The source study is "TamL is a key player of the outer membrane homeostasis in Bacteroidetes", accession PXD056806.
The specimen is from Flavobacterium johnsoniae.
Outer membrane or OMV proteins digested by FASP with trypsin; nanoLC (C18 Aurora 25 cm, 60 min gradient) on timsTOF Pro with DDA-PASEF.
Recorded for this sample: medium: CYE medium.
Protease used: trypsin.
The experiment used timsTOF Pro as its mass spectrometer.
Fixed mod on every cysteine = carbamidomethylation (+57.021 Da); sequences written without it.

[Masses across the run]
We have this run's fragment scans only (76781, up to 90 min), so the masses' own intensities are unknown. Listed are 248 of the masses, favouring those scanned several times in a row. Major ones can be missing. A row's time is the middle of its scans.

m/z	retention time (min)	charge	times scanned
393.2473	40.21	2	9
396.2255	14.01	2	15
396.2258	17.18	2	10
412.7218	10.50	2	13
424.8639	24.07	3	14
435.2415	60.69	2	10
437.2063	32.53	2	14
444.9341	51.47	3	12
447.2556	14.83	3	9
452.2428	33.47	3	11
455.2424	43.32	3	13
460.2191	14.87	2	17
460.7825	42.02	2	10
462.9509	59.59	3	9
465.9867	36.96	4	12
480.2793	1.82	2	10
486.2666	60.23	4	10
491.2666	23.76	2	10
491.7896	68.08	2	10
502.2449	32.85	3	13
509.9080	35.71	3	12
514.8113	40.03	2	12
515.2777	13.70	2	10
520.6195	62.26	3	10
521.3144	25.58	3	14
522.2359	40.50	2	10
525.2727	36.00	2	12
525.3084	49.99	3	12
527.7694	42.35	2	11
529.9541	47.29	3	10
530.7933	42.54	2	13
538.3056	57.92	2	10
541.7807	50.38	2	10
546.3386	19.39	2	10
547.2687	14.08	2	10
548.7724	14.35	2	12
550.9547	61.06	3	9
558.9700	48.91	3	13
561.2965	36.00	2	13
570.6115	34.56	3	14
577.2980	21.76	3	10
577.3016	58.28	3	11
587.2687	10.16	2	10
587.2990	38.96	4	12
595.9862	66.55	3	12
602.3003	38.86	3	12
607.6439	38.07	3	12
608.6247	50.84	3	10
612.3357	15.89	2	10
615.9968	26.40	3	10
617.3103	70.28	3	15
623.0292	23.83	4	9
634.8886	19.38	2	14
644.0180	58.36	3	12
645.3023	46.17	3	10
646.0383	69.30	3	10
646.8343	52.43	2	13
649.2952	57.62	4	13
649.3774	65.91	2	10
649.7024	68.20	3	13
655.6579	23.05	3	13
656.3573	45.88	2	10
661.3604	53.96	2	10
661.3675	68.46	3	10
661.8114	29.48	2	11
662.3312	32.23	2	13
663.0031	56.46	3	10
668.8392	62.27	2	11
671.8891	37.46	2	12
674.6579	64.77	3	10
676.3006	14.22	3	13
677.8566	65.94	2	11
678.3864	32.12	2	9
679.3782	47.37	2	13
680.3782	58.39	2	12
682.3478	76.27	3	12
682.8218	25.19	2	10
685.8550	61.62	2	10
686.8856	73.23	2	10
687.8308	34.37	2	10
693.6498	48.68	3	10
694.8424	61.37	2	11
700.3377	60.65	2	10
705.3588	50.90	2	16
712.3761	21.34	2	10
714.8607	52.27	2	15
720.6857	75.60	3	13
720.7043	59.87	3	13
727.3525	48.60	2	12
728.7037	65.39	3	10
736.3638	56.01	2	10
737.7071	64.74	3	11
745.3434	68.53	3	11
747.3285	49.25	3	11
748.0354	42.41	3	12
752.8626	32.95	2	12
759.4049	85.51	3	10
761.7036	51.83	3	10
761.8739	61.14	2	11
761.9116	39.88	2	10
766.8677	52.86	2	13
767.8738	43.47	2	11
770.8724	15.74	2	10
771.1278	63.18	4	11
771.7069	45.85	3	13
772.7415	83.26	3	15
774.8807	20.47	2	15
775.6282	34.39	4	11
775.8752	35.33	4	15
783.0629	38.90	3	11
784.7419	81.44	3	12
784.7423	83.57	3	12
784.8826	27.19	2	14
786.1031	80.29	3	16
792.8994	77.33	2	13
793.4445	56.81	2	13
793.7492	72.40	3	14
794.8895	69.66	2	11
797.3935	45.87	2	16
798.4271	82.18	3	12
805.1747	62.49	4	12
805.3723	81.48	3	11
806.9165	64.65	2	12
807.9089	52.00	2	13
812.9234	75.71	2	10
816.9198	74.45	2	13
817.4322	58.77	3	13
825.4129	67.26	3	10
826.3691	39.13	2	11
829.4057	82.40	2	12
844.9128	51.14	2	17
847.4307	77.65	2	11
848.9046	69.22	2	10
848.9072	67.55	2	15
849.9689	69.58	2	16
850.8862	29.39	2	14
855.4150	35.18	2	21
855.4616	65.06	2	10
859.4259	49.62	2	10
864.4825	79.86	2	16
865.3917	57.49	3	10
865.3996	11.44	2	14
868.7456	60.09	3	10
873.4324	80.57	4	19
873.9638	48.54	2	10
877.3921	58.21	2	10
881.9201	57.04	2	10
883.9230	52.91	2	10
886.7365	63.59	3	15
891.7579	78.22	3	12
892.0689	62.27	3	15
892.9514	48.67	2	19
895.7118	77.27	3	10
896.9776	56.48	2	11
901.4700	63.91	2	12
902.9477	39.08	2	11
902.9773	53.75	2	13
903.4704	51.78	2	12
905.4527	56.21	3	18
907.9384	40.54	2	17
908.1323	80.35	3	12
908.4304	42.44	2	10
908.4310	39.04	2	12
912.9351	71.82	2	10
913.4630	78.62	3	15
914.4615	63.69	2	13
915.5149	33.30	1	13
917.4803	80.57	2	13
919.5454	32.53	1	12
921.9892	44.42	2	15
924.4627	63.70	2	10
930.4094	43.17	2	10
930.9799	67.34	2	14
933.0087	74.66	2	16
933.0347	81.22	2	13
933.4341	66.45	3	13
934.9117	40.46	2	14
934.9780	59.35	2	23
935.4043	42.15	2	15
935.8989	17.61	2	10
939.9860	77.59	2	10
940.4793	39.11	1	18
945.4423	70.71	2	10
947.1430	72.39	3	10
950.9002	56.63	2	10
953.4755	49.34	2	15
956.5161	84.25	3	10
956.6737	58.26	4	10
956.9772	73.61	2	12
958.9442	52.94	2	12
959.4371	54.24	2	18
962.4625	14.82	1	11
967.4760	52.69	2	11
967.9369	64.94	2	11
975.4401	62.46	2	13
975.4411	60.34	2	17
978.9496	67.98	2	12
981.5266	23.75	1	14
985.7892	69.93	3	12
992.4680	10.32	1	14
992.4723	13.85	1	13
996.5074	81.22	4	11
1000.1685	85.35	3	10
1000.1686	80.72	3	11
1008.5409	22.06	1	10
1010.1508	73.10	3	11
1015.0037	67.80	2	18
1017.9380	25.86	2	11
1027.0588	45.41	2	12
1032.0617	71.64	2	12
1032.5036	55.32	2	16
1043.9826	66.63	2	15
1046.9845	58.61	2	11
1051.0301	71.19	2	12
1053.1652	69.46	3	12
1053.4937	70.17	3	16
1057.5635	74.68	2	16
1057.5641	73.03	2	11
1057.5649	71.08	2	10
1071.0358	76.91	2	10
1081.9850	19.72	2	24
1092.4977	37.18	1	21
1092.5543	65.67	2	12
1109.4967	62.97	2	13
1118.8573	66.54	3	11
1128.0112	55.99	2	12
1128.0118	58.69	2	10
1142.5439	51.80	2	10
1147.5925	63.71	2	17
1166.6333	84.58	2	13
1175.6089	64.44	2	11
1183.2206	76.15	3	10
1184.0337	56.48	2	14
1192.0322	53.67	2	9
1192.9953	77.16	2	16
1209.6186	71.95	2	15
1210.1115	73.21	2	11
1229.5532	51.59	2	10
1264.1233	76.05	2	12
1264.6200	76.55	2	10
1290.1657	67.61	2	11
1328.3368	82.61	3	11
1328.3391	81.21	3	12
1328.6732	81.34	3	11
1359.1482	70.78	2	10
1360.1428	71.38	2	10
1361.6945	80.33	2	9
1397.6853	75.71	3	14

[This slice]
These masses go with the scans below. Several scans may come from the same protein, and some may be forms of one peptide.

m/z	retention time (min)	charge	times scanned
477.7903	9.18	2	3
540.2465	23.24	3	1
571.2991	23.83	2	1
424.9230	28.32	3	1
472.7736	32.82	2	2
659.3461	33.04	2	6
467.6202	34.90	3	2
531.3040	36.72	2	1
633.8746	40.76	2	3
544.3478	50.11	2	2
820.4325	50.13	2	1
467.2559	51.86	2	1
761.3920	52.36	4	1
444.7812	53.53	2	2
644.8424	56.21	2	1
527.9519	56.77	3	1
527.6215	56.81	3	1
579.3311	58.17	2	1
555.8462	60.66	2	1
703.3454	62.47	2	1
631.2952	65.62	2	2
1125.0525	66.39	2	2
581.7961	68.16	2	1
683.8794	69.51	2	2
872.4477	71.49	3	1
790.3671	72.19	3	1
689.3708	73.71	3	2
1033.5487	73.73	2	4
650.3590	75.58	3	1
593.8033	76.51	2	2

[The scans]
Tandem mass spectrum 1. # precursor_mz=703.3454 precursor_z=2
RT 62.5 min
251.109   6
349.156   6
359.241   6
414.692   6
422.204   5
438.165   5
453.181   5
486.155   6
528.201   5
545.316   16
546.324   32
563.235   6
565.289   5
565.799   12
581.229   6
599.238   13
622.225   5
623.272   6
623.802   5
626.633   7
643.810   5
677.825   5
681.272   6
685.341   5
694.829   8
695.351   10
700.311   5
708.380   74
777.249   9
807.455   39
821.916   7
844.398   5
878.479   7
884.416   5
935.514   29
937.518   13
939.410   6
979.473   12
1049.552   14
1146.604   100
Assignments:
359.241 y3
453.181 b5-H2O
528.201 b6
545.316 y4
565.289 y10-NH3^2
581.229 b7-H2O
599.238 b7
681.272 b8-NH3
694.829 parent-NH3^2
708.380 y5
807.455 y6
878.479 y7
935.514 y8
1049.552 y9
1146.604 y10
Putative IDs:
#1 GSDPNGAVYWLAR 99%
From: Replication-associated recombination protein A (SAMN05444388_103400, A0A1M5LAJ1)

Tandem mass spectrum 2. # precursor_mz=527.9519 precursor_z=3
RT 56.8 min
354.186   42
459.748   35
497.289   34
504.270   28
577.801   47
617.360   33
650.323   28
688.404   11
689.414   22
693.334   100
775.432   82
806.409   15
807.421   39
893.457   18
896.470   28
Assignments:
504.270 y5
617.360 y6
688.404 y7
693.334 b5
775.432 y8
806.409 b6
893.457 b7
Putative IDs:
#1 RPFYELSAINSGVK as its M+1 isotope 90%
From: Replication-associated recombination protein A (SAMN05444388_103400, A0A1M5LAJ1)

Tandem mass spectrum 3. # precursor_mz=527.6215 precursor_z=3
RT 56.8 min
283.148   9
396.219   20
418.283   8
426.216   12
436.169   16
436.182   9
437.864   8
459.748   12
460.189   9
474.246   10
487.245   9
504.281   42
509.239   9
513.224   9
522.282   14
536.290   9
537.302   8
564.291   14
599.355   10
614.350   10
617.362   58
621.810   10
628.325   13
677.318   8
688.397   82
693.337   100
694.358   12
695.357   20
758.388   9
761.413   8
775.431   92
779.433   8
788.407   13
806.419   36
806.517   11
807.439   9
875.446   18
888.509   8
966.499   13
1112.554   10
Assignments:
487.245 y5-NH3
504.281 y5
564.291 b4
599.355 y6-H2O
617.362 y6
688.397 y7
693.337 b5
775.431 y8
788.407 b6-H2O
806.419 b6
875.446 b7-H2O
888.509 y9
Putative IDs:
#1 RPFYELSAINSGVK 90%
From: Replication-associated recombination protein A (SAMN05444388_103400, A0A1M5LAJ1)

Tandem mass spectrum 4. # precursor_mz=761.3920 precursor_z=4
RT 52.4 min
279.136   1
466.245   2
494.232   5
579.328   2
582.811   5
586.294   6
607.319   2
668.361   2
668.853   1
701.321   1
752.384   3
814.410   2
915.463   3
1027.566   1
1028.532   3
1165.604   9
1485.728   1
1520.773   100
Assignments: none
Putative IDs: no reliable match

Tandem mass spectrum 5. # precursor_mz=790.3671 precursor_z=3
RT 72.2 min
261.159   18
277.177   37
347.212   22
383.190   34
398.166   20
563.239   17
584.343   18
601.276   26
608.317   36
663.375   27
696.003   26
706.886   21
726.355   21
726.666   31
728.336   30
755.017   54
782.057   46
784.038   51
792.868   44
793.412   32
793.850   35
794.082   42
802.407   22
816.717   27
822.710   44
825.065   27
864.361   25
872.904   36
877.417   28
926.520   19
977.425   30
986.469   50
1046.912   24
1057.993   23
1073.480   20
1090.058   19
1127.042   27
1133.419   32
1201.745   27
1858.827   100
Assignments:
398.166 b3
608.317 y5
726.355 y13^2
986.469 y17^2
1858.827 y16
Putative IDs:
#1 SFYIDYEGDKMPLSDNFTAR 60%
#2 none of these 40%
From: Cell division protein FtsQ (Fjoh_1812, A5FIW9), if the peptide is right

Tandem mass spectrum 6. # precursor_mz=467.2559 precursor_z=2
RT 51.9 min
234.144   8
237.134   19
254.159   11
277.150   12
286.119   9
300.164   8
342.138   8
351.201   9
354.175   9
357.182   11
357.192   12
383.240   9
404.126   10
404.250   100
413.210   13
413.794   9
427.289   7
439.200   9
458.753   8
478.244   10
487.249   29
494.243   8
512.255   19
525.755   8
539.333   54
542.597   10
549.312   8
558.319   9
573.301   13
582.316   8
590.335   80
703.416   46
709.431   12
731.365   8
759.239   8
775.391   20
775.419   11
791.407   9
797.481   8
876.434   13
Assignments:
234.144 y2
357.192 int. LWG
404.250 y4
512.255 b4-H2O
573.301 y5-NH3
590.335 y5
703.416 y6
Putative IDs:
#1 ETLWGISK 99%
From: NLP/P60 protein peptidase family C40 (Fjoh_1954, A5FIH4)

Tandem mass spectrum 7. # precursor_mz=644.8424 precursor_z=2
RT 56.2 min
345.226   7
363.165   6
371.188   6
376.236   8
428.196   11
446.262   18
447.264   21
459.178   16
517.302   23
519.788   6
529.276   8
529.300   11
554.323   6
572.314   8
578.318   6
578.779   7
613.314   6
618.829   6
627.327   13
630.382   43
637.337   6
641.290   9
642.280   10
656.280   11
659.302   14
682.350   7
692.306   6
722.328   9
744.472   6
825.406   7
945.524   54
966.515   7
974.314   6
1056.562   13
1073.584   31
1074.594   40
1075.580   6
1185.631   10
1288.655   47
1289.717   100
Assignments:
446.262 y4
459.178 b4
517.302 y5
630.382 y6
641.290 b6-H2O
642.280 b6-NH3
659.302 b6
825.406 b8-H2O
945.524 y9
1056.562 y10-NH3
1073.584 y10
1074.594 y10 M+1
Putative IDs:
#1 SQQDSLLAAVEK 99%
From: Replication-associated recombination protein A (SAMN05444388_103400, A0A1M5LAJ1)

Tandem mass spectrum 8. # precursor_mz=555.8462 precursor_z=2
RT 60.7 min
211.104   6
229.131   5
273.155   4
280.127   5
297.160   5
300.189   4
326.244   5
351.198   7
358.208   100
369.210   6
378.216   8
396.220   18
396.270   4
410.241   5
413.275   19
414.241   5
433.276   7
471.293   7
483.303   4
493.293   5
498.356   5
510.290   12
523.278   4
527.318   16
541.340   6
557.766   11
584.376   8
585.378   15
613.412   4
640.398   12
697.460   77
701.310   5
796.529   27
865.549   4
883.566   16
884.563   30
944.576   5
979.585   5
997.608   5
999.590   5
Assignments:
211.104 b2-NH3
297.160 b3-H2O
300.189 int. SVL
326.244 int. VLL
358.208 y3
396.220 b4-H2O
413.275 int. SVLL
433.276 y8-H2O^2
471.293 y4
510.290 b5-NH3
527.318 b5
584.376 y5
640.398 b6
697.460 y6
796.529 y7
865.549 y8-H2O
883.566 y8
979.585 y9-H2O
997.608 y9
Putative IDs:
#1 LNSVLLIPNK 99%
From: NLP/P60 protein peptidase family C40 (Fjoh_1954, A5FIH4)

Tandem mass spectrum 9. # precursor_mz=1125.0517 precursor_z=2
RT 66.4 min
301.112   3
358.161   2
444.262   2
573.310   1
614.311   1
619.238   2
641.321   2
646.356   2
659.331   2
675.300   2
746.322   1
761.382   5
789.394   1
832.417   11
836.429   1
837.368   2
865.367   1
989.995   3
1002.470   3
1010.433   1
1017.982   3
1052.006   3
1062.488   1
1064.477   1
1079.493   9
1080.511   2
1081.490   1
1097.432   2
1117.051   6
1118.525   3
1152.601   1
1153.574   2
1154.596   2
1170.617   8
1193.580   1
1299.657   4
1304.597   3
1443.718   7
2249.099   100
Assignments:
358.161 int. LDE
641.321 b6-H2O
646.356 y6
659.331 b6
761.382 y7
832.417 y8
1017.982 y19^2
1079.493 b10
1152.601 y11-H2O
1153.574 y11-NH3
1170.617 y11
1299.657 y12
1304.597 b12
1443.718 y14
2249.099 parent
Putative IDs:
#1 TLLDESFGSEPQIADNNTAVK 90%
From: NLP/P60 protein peptidase family C40 (Fjoh_1954, A5FIH4)

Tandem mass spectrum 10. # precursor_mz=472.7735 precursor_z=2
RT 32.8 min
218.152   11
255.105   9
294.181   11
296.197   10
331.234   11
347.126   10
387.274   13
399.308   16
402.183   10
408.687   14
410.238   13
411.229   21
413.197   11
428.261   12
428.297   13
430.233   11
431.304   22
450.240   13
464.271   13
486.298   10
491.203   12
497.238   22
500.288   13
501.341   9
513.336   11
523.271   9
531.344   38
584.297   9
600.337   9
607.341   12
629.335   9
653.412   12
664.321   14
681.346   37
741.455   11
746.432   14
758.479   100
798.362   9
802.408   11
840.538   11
Assignments:
218.152 y2
331.234 y3
497.238 b5-H2O
513.336 y5-H2O
531.344 y5
741.455 y7-NH3
758.479 y7
Putative IDs:
#1 GENLTVIAK 98%
From: NLP/P60 protein peptidase family C40 (Fjoh_1954, A5FIH4)

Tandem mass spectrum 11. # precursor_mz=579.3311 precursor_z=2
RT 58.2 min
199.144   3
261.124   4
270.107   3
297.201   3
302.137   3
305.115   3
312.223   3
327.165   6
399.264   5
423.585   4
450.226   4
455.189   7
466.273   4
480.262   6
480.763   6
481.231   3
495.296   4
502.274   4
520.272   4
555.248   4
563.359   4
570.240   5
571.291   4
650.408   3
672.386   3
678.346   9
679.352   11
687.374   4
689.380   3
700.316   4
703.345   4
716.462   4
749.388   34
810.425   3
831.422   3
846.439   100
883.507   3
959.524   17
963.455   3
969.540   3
Assignments:
199.144 b2
312.223 b3
327.165 int. PAGT
480.262 y9^2
480.763 y9^2 M+1
502.274 y4-H2O
520.272 y4
571.291 int. PAGTPF
678.346 y6
749.388 y7
846.439 y8
959.524 y9
Putative IDs:
#1 VVLPAGTPFEK 99%
From: Uncharacterized protein (Fjoh_0628, A5FMA6)

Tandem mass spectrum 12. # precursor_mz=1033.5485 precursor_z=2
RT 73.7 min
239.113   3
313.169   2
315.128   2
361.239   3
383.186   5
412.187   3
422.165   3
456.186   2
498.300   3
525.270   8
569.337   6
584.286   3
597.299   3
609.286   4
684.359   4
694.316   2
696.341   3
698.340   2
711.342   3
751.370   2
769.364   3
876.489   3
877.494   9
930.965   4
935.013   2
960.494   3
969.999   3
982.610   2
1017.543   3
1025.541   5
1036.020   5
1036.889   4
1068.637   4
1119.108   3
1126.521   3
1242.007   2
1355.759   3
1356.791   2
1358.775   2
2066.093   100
Assignments:
315.128 b3
361.239 y3
412.187 b4
498.300 y4
525.270 b5
569.337 y5
694.316 b6-NH3
711.342 b6
876.489 y16^2
960.494 b18^2
1068.637 y10
1355.759 y13
2066.093 parent
Putative IDs:
#1 EANPLWGETSTLVVAHTLK 99%
From: Peptidase M1 membrane alanine aminopeptidase domain-containing protein (SAMN05444388_101130, A0A1M5FVS1)

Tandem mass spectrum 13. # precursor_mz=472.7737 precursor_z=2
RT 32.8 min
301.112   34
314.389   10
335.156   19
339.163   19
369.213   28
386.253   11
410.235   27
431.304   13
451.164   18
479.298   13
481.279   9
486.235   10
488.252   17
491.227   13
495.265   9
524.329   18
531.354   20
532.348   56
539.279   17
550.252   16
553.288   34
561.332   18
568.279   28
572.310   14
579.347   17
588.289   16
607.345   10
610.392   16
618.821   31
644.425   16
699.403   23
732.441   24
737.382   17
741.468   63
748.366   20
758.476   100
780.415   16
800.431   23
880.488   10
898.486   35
Assignments:
301.112 b3
531.354 y5
644.425 y6
758.476 y7
780.415 b8-H2O
Putative IDs:
#1 GENLTVIAK 90%
From: NLP/P60 protein peptidase family C40 (Fjoh_1954, A5FIH4)

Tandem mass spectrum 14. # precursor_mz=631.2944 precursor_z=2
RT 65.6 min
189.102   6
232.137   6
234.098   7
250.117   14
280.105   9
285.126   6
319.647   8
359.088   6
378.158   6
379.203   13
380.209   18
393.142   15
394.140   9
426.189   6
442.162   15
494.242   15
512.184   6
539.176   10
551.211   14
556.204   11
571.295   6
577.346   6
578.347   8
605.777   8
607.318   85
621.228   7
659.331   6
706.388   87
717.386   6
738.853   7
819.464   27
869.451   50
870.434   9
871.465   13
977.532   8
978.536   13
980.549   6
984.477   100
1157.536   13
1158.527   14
Assignments:
232.137 y2
250.117 a2
379.203 y3
393.142 b3
442.162 int. YDY
494.242 y4
539.176 b4-NH3
556.204 b4
607.318 y5
706.388 y6
869.451 y7
984.477 y8
Putative IDs:
#1 NYDYVIDFGR 99%
From: Cell division protein FtsQ (Fjoh_1812, A5FIW9)

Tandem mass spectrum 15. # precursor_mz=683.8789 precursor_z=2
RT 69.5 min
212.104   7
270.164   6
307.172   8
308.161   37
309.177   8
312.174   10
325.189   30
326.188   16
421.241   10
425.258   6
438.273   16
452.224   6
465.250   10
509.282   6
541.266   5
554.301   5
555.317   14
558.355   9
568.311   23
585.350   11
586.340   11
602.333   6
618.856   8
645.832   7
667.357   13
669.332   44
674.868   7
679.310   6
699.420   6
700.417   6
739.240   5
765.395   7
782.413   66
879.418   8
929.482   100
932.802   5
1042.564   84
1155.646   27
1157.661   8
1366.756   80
Assignments:
212.104 b2
307.172 b3-H2O
308.161 b3-NH3
312.174 y2
325.189 b3
421.241 b4-NH3
425.258 y3
438.273 b4
465.250 y7^2
554.301 y4
568.311 b5-NH3
585.350 b5
669.332 y5
674.868 parent-H2O^2
765.395 y6-NH3
782.413 y6
929.482 y7
1042.564 y8
1155.646 y9
Putative IDs:
#1 NPILFIDEIHR 99%
From: Replication-associated recombination protein A (SAMN05444388_103400, A0A1M5LAJ1)

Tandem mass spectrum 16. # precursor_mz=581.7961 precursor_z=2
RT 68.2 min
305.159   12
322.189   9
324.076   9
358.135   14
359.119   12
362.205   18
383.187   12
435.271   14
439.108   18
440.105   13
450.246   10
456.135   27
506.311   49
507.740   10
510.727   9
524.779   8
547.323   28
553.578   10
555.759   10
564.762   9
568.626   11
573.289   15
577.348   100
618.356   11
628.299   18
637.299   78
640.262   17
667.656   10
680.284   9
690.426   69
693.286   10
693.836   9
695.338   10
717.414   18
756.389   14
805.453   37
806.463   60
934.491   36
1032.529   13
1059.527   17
Assignments:
305.159 y2-NH3
322.189 y2
358.135 b3
359.119 int. NED
435.271 y3
456.135 b4-NH3
506.311 y4
524.779 y9^2
573.289 parent-NH3^2
577.348 y5
640.262 b6-NH3
690.426 y6
805.453 y7
934.491 y8
Putative IDs:
#1 NNEDLAALFR 99%
From: Cell division protein FtsQ (Fjoh_1812, A5FIW9)

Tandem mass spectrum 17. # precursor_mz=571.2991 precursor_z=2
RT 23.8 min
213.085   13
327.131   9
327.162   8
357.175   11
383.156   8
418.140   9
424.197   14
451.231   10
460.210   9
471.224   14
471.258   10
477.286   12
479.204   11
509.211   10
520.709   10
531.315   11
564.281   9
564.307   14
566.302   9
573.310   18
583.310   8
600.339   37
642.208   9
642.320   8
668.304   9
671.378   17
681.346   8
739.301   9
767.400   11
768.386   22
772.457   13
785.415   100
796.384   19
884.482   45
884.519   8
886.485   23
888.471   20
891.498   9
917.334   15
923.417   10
Assignments:
357.175 b4
471.224 b5
583.310 y5-NH3
600.339 y5
671.378 y6
767.400 y7-H2O
768.386 y7-NH3
785.415 y7
884.482 y8
Putative IDs:
#1 ADAVNALNEPK 90%
From: NLP/P60 protein peptidase family C40 (Fjoh_1954, A5FIH4)

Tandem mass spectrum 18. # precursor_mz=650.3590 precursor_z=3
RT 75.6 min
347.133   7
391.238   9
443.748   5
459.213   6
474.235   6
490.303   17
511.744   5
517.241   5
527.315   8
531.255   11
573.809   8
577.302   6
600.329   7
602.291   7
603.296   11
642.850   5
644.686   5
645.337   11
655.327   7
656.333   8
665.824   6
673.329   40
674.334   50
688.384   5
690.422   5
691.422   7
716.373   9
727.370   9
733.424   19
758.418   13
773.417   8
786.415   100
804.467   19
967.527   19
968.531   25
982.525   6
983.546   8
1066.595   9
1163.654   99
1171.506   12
Assignments:
391.238 y3
474.235 int. PVYN
490.303 y4
531.255 b4
573.809 y10-NH3^2
602.291 b5
644.686 parent-NH3^3
645.337 a6
655.327 b6-H2O
673.329 b6
690.422 y6
758.418 a7
786.415 b7
804.467 y7
967.527 y8
982.525 b9
1066.595 y9
1163.654 y10
Putative IDs:
#1 KSWEAAIPVYNSIVLMK 99%
From: Signal peptidase I (Fjoh_0206, A5FNI1)

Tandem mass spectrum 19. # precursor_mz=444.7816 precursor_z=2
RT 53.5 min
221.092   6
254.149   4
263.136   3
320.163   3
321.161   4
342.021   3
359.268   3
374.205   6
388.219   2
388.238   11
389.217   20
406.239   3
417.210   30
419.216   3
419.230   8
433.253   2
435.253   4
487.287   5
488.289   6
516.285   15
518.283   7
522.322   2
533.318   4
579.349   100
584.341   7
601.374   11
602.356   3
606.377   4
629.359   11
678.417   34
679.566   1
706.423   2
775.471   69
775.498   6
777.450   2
Assignments:
221.092 int. GY
254.149 int. PVG
263.136 int. YV
359.268 y3
388.238 y7^2
417.210 int. PVGY
419.230 int. VGYV
522.322 y4
579.349 y5
629.359 b6
678.417 y6
775.471 y7
Putative IDs:
#1 LPVGYVLK 99%
From: NLP/P60 protein peptidase family C40 (Fjoh_1954, A5FIH4)

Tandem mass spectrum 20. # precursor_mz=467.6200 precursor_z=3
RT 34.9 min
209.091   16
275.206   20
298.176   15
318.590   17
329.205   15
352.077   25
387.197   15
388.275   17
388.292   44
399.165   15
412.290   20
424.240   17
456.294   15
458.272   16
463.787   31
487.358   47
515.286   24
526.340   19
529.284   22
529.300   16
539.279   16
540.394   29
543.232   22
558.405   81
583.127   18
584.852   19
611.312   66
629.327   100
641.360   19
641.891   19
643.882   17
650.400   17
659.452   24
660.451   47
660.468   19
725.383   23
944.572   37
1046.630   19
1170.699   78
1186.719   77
Assignments:
275.206 y2
515.286 b5
558.405 y5
611.312 b6-H2O
629.327 b6
659.452 y6
725.383 b7-NH3
Putative IDs:
#1 ISKGENLTVIAKK 90%
From: NLP/P60 protein peptidase family C40 (Fjoh_1954, A5FIH4)

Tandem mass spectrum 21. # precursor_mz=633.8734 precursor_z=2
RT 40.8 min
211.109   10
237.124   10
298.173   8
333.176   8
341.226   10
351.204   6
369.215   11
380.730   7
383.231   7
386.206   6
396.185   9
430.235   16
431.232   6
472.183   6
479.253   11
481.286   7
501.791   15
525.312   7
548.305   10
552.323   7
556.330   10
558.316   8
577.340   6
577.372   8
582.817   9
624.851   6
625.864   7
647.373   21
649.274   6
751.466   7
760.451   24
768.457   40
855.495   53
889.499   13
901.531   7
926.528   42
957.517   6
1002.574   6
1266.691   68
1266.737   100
Assignments:
211.109 b2-NH3
298.173 int. SPL
333.176 y3
369.215 int. LASP
430.235 y4
481.286 b5-H2O
558.316 y5
577.340 y11^2
768.457 y7
855.495 y8
926.528 y9
1266.737 parent
Putative IDs:
#1 INLASPLKPGEK 99%
From: Peptidase M1 membrane alanine aminopeptidase domain-containing protein (SAMN05444388_101130, A0A1M5FVS1)

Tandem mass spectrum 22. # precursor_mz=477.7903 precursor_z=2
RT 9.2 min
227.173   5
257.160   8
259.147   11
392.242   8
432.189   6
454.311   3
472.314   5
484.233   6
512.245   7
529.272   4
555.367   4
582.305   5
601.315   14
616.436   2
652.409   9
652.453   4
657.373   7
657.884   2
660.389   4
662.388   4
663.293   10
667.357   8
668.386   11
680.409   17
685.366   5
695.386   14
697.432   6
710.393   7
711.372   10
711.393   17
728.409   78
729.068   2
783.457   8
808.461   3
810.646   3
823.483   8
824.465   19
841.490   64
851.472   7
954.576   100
Assignments:
227.173 b2
257.160 y2-H2O
454.311 b4
484.233 y4-NH3
657.373 y5
662.388 b6-H2O
680.409 b6
710.393 y6-H2O
711.372 y6-NH3
728.409 y6
808.461 b7
823.483 y7-H2O
824.465 y7-NH3
841.490 y7
954.576 parent
Putative IDs:
#1 ILARPEQK 99%
From: HNH endonuclease (SAMN05444388_102204, A0A1M5IQ62)

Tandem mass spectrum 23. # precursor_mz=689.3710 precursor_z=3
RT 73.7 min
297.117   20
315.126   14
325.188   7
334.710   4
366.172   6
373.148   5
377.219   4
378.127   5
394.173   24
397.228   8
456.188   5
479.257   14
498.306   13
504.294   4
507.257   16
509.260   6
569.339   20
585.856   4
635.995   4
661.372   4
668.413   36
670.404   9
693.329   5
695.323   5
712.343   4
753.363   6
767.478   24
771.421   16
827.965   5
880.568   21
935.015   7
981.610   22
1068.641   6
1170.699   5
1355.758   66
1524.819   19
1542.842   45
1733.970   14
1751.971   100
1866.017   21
The same neutral mass as scan 12, in a different charge state and at about the same time. Recurring here: scan 12's b3, y4, y5, y10 and y13.
Assignments:
297.117 b3-H2O
315.126 b3
325.188 int. NPL
334.710 y6^2
394.173 b4-H2O
498.306 y4
507.257 b5-H2O
569.339 y5
668.413 y6
693.329 b6-H2O
767.478 y7
771.421 y14^2
827.965 y15^2
880.568 y8
981.610 y9
1068.641 y10
1355.758 y13
1524.819 y14-NH3
1733.970 y16-H2O
1751.971 y16
1866.017 y17
Putative IDs:
#1 EANPLWGETSTLVVAHTLK 99%
From: Peptidase M1 membrane alanine aminopeptidase domain-containing protein (SAMN05444388_101130, A0A1M5FVS1)

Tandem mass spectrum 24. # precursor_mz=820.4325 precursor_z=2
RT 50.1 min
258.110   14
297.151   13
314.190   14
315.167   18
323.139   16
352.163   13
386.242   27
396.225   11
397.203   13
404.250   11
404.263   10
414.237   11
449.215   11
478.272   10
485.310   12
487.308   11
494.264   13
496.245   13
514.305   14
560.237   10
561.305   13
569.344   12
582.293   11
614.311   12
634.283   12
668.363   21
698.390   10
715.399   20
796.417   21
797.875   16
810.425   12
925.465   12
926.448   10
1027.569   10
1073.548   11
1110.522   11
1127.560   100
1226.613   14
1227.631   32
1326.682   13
Assignments:
258.110 int. EQ
315.167 b3
386.242 y4-H2O
396.225 b4-H2O
404.250 y4
414.237 b4
668.363 y6
715.399 b7
796.417 y7
925.465 y8
1073.548 b10
1110.522 y10-NH3
1127.560 y10
Putative IDs:
#1 SLNVVTTEQTYSAVK 99%
From: YD repeat protein (Fjoh_2667, A5FDH9)

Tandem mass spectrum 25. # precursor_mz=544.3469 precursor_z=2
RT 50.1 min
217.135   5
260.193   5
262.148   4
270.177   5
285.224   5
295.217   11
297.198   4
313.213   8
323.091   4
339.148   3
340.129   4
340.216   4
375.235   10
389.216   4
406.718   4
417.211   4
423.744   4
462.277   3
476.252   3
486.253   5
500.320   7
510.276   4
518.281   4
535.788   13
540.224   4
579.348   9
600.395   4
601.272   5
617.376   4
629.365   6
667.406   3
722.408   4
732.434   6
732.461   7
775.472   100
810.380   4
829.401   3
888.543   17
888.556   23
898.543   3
Assignments:
260.193 y2
285.224 a3
295.217 b3-H2O
417.211 int. PVGY
500.320 y9-NH3^2
579.348 y5
629.365 int. PVGYVL
775.472 y7
888.556 y8
Putative IDs:
#1 AKLPVGYVLK 90%
From: NLP/P60 protein peptidase family C40 (Fjoh_1954, A5FIH4)

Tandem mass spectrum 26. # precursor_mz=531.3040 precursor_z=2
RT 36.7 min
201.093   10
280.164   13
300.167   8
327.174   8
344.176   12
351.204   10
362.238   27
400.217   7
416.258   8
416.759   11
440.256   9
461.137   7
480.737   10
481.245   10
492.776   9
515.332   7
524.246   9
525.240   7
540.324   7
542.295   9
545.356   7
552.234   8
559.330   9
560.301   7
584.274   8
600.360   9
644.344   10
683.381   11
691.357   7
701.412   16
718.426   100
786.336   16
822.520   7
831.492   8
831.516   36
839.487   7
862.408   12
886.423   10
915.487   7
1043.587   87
Relative to scan 6, the neutral mass is about 128.10 Da heavier. Shifted by that mass: scan 6's y2 to 362.238 (y3 here), y5 to 718.426 (y6 here), y6 to 831.516 (y7 here).
Assignments:
344.176 b3
351.204 y6-NH3^2
362.238 y3
416.258 y7^2
718.426 y6
831.516 y7
915.487 b8
Putative IDs:
#1 ETLWGISKK 90%
From: NLP/P60 protein peptidase family C40 (Fjoh_1954, A5FIH4)

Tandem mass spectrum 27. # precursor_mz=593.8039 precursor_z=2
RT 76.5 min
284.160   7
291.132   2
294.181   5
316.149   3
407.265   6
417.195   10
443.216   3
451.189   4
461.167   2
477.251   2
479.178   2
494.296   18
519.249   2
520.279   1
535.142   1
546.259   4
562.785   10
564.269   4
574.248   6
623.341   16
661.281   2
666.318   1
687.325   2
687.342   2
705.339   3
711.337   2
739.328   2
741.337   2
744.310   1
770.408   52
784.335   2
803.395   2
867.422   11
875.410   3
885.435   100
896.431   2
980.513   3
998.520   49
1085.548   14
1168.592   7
Assignments:
284.160 b3-H2O
294.181 y2
316.149 int. SID
407.265 y3
417.195 b4
443.216 y7^2
479.178 int. DFES
494.296 y4
546.259 b5-H2O
564.269 b5
623.341 y5
770.408 y6
867.422 y7-H2O
875.410 b8-H2O
885.435 y7
980.513 y8-H2O
998.520 y8
1085.548 y9
Putative IDs:
#1 TSIDFESLFK 99%
From: Signal peptidase I (Fjoh_0206, A5FNI1)

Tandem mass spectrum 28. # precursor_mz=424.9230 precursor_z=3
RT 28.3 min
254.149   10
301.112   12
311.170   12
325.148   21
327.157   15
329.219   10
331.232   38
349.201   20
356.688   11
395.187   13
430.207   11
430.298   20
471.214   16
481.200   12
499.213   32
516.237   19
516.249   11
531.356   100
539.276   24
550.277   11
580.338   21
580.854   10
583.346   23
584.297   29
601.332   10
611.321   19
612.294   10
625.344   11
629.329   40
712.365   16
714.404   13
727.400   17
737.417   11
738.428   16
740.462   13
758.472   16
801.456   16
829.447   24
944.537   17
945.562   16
Against scan 13, this peptide measures about 328.21 Da heavier. Recurring here: scan 13's y5 and y7. Moved by the same mass: that scan's b3 to 629.329 (b6 here).
Assignments:
301.112 int. GEN
329.219 b3
331.232 y3
430.298 y4
531.356 y5
580.338 y11^2
601.332 a6
611.321 b6-H2O
612.294 b6-NH3
629.329 b6
740.462 y7-H2O
758.472 y7
944.537 y9
Putative IDs:
#1 ISKGENLTVIAK 99%
From: NLP/P60 protein peptidase family C40 (Fjoh_1954, A5FIH4)

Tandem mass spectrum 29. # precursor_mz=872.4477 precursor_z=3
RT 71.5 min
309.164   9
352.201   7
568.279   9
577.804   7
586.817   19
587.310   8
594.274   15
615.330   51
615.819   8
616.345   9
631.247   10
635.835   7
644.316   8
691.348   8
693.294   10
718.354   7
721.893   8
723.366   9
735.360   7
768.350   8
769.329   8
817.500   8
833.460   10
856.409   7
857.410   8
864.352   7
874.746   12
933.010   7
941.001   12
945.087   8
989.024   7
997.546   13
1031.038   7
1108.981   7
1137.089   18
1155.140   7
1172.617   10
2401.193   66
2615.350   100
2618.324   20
Assignments:
577.804 y11-H2O^2
586.817 y11^2
615.330 y12^2
644.316 b11^2
735.360 b6
833.460 y16^2
856.409 b16^2
941.001 y18^2
989.024 y19-NH3^2
997.546 y19^2
1172.617 y11
2401.193 y22
2615.350 parent
Putative IDs:
#1 TLEDYISQSHLVGPNGSLTQQISK 90%
From: Replication-associated recombination protein A (SAMN05444388_103400, A0A1M5LAJ1)

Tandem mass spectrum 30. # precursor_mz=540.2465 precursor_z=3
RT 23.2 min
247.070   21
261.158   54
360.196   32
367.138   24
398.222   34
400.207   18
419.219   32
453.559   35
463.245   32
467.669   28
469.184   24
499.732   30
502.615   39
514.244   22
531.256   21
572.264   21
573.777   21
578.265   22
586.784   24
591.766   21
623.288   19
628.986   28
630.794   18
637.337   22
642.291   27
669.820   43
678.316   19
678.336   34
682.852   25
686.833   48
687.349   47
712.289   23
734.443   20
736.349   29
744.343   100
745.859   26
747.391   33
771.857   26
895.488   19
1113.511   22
Assignments:
247.070 b2
261.158 y2
367.138 int. DHN
398.222 y3
499.732 y8^2
642.291 y5
678.316 y11-NH3^2
686.833 y11^2
744.343 y12^2
Putative IDs:
#1 MDLNFNKNEDHNK 99%
From: Acetyl-CoA carboxylase, carboxyltransferase component (SAMN05444388_105291, A0A1M7BET7)

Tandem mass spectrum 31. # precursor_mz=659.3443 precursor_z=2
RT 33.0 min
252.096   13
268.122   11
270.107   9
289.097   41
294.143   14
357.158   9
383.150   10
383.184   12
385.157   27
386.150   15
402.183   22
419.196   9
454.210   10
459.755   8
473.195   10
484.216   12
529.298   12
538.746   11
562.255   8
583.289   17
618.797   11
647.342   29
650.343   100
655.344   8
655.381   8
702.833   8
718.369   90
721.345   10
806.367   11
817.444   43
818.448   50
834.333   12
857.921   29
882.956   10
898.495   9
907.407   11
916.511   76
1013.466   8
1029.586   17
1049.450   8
Assignments:
289.097 b2
385.157 b3-NH3
402.183 b3
484.216 b4-NH3
583.289 b5-NH3
647.342 y6
650.343 parent-H2O^2
718.369 y7
817.444 y8
898.495 y9-H2O
916.511 y9
1029.586 y10
Putative IDs:
#1 QCIVVANDATVK 90%
From: Acetyl-CoA carboxylase, carboxyltransferase component (SAMN05444388_105291, A0A1M7BET7)

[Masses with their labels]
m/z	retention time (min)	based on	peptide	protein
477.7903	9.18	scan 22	ILARPEQK	HNH endonuclease (A0A1M5IQ62)
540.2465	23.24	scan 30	MDLNFNKNEDHNK	Acetyl-CoA carboxylase, carboxyltransferase component (A0A1M7BET7)
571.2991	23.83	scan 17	ADAVNALNEPK	NLP/P60 protein peptidase family C40 (A5FIH4)
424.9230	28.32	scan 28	ISKGENLTVIAK	NLP/P60 protein peptidase family C40 (A5FIH4)
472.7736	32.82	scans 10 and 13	GENLTVIAK	NLP/P60 protein peptidase family C40 (A5FIH4)
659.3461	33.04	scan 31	QCIVVANDATVK	Acetyl-CoA carboxylase, carboxyltransferase component (A0A1M7BET7)
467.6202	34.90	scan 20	ISKGENLTVIAKK	NLP/P60 protein peptidase family C40 (A5FIH4)
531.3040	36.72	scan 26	ETLWGISKK	NLP/P60 protein peptidase family C40 (A5FIH4)
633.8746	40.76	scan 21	INLASPLKPGEK	Peptidase M1 membrane alanine aminopeptidase domain-containing protein (A0A1M5FVS1)
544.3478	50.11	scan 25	AKLPVGYVLK	NLP/P60 protein peptidase family C40 (A5FIH4)
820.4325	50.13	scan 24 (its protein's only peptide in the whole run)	SLNVVTTEQTYSAVK	YD repeat protein (A5FDH9) (rests on one peptide)
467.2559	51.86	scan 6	ETLWGISK	NLP/P60 protein peptidase family C40 (A5FIH4)
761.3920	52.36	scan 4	not assigned	-
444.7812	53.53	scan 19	LPVGYVLK	NLP/P60 protein peptidase family C40 (A5FIH4)
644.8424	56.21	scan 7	SQQDSLLAAVEK	Replication-associated recombination protein A (A0A1M5LAJ1)
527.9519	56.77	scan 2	RPFYELSAINSGVK as its M+1 isotope	Replication-associated recombination protein A (A0A1M5LAJ1)
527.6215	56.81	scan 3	RPFYELSAINSGVK	Replication-associated recombination protein A (A0A1M5LAJ1)
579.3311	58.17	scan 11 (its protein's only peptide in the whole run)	VVLPAGTPFEK	Uncharacterized protein (A5FMA6) (rests on one peptide)
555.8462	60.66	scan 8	LNSVLLIPNK	NLP/P60 protein peptidase family C40 (A5FIH4)
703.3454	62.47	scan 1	GSDPNGAVYWLAR	Replication-associated recombination protein A (A0A1M5LAJ1)
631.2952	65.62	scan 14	NYDYVIDFGR	Cell division protein FtsQ (A5FIW9)
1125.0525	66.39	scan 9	TLLDESFGSEPQIADNNTAVK	NLP/P60 protein peptidase family C40 (A5FIH4)
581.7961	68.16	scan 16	NNEDLAALFR	Cell division protein FtsQ (A5FIW9)
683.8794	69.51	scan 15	NPILFIDEIHR	Replication-associated recombination protein A (A0A1M5LAJ1)
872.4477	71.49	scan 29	TLEDYISQSHLVGPNGSLTQQISK	Replication-associated recombination protein A (A0A1M5LAJ1)
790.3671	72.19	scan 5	SFYIDYEGDKMPLSDNFTAR (uncertain)	Cell division protein FtsQ (A5FIW9), if the peptide is right
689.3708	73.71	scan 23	EANPLWGETSTLVVAHTLK	Peptidase M1 membrane alanine aminopeptidase domain-containing protein (A0A1M5FVS1)
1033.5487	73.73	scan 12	EANPLWGETSTLVVAHTLK	Peptidase M1 membrane alanine aminopeptidase domain-containing protein (A0A1M5FVS1)
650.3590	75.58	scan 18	KSWEAAIPVYNSIVLMK	Signal peptidase I (A5FNI1)
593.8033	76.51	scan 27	TSIDFESLFK	Signal peptidase I (A5FNI1)

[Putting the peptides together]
- Scans 1, 2, 3, 7, 15 and 29: 5 peptides of Replication-associated recombination protein A (SAMN05444388_103400, A0A1M5LAJ1). These scans cover residues 13-36, 65-78, 98-108, 112-123 and 253-265 of its 425 residues.
- Scans 6, 8, 9, 10, 13, 17, 19, 20, 25, 26 and 28: 10 peptides of NLP/P60 protein peptidase family C40 (Fjoh_1954, A5FIH4). These scans cover residues 27-39, 60-69, 100-108, 197-206 and 214-245 of its 384 residues.
- Scans 12, 21 and 23: 2 peptides of Peptidase M1 membrane alanine aminopeptidase domain-containing protein (SAMN05444388_101130, A0A1M5FVS1). These scans cover residues 166-177 and 354-372 of its 745 residues.
- Scans 14 and 16: 2 peptides of Cell division protein FtsQ (Fjoh_1812, A5FIW9). These scans cover residues 151-160 and 189-198 of its 240 residues. Scan 5 may belong here too.
- Scans 18 and 27: 2 peptides of Signal peptidase I (Fjoh_0206, A5FNI1). These scans cover residues 31-47 and 297-306 of its 517 residues.
- Scans 30 and 31: 2 peptides of Acetyl-CoA carboxylase, carboxyltransferase component (SAMN05444388_105291, A0A1M7BET7). These scans cover residues 1-13 and 94-105 of its 542 residues.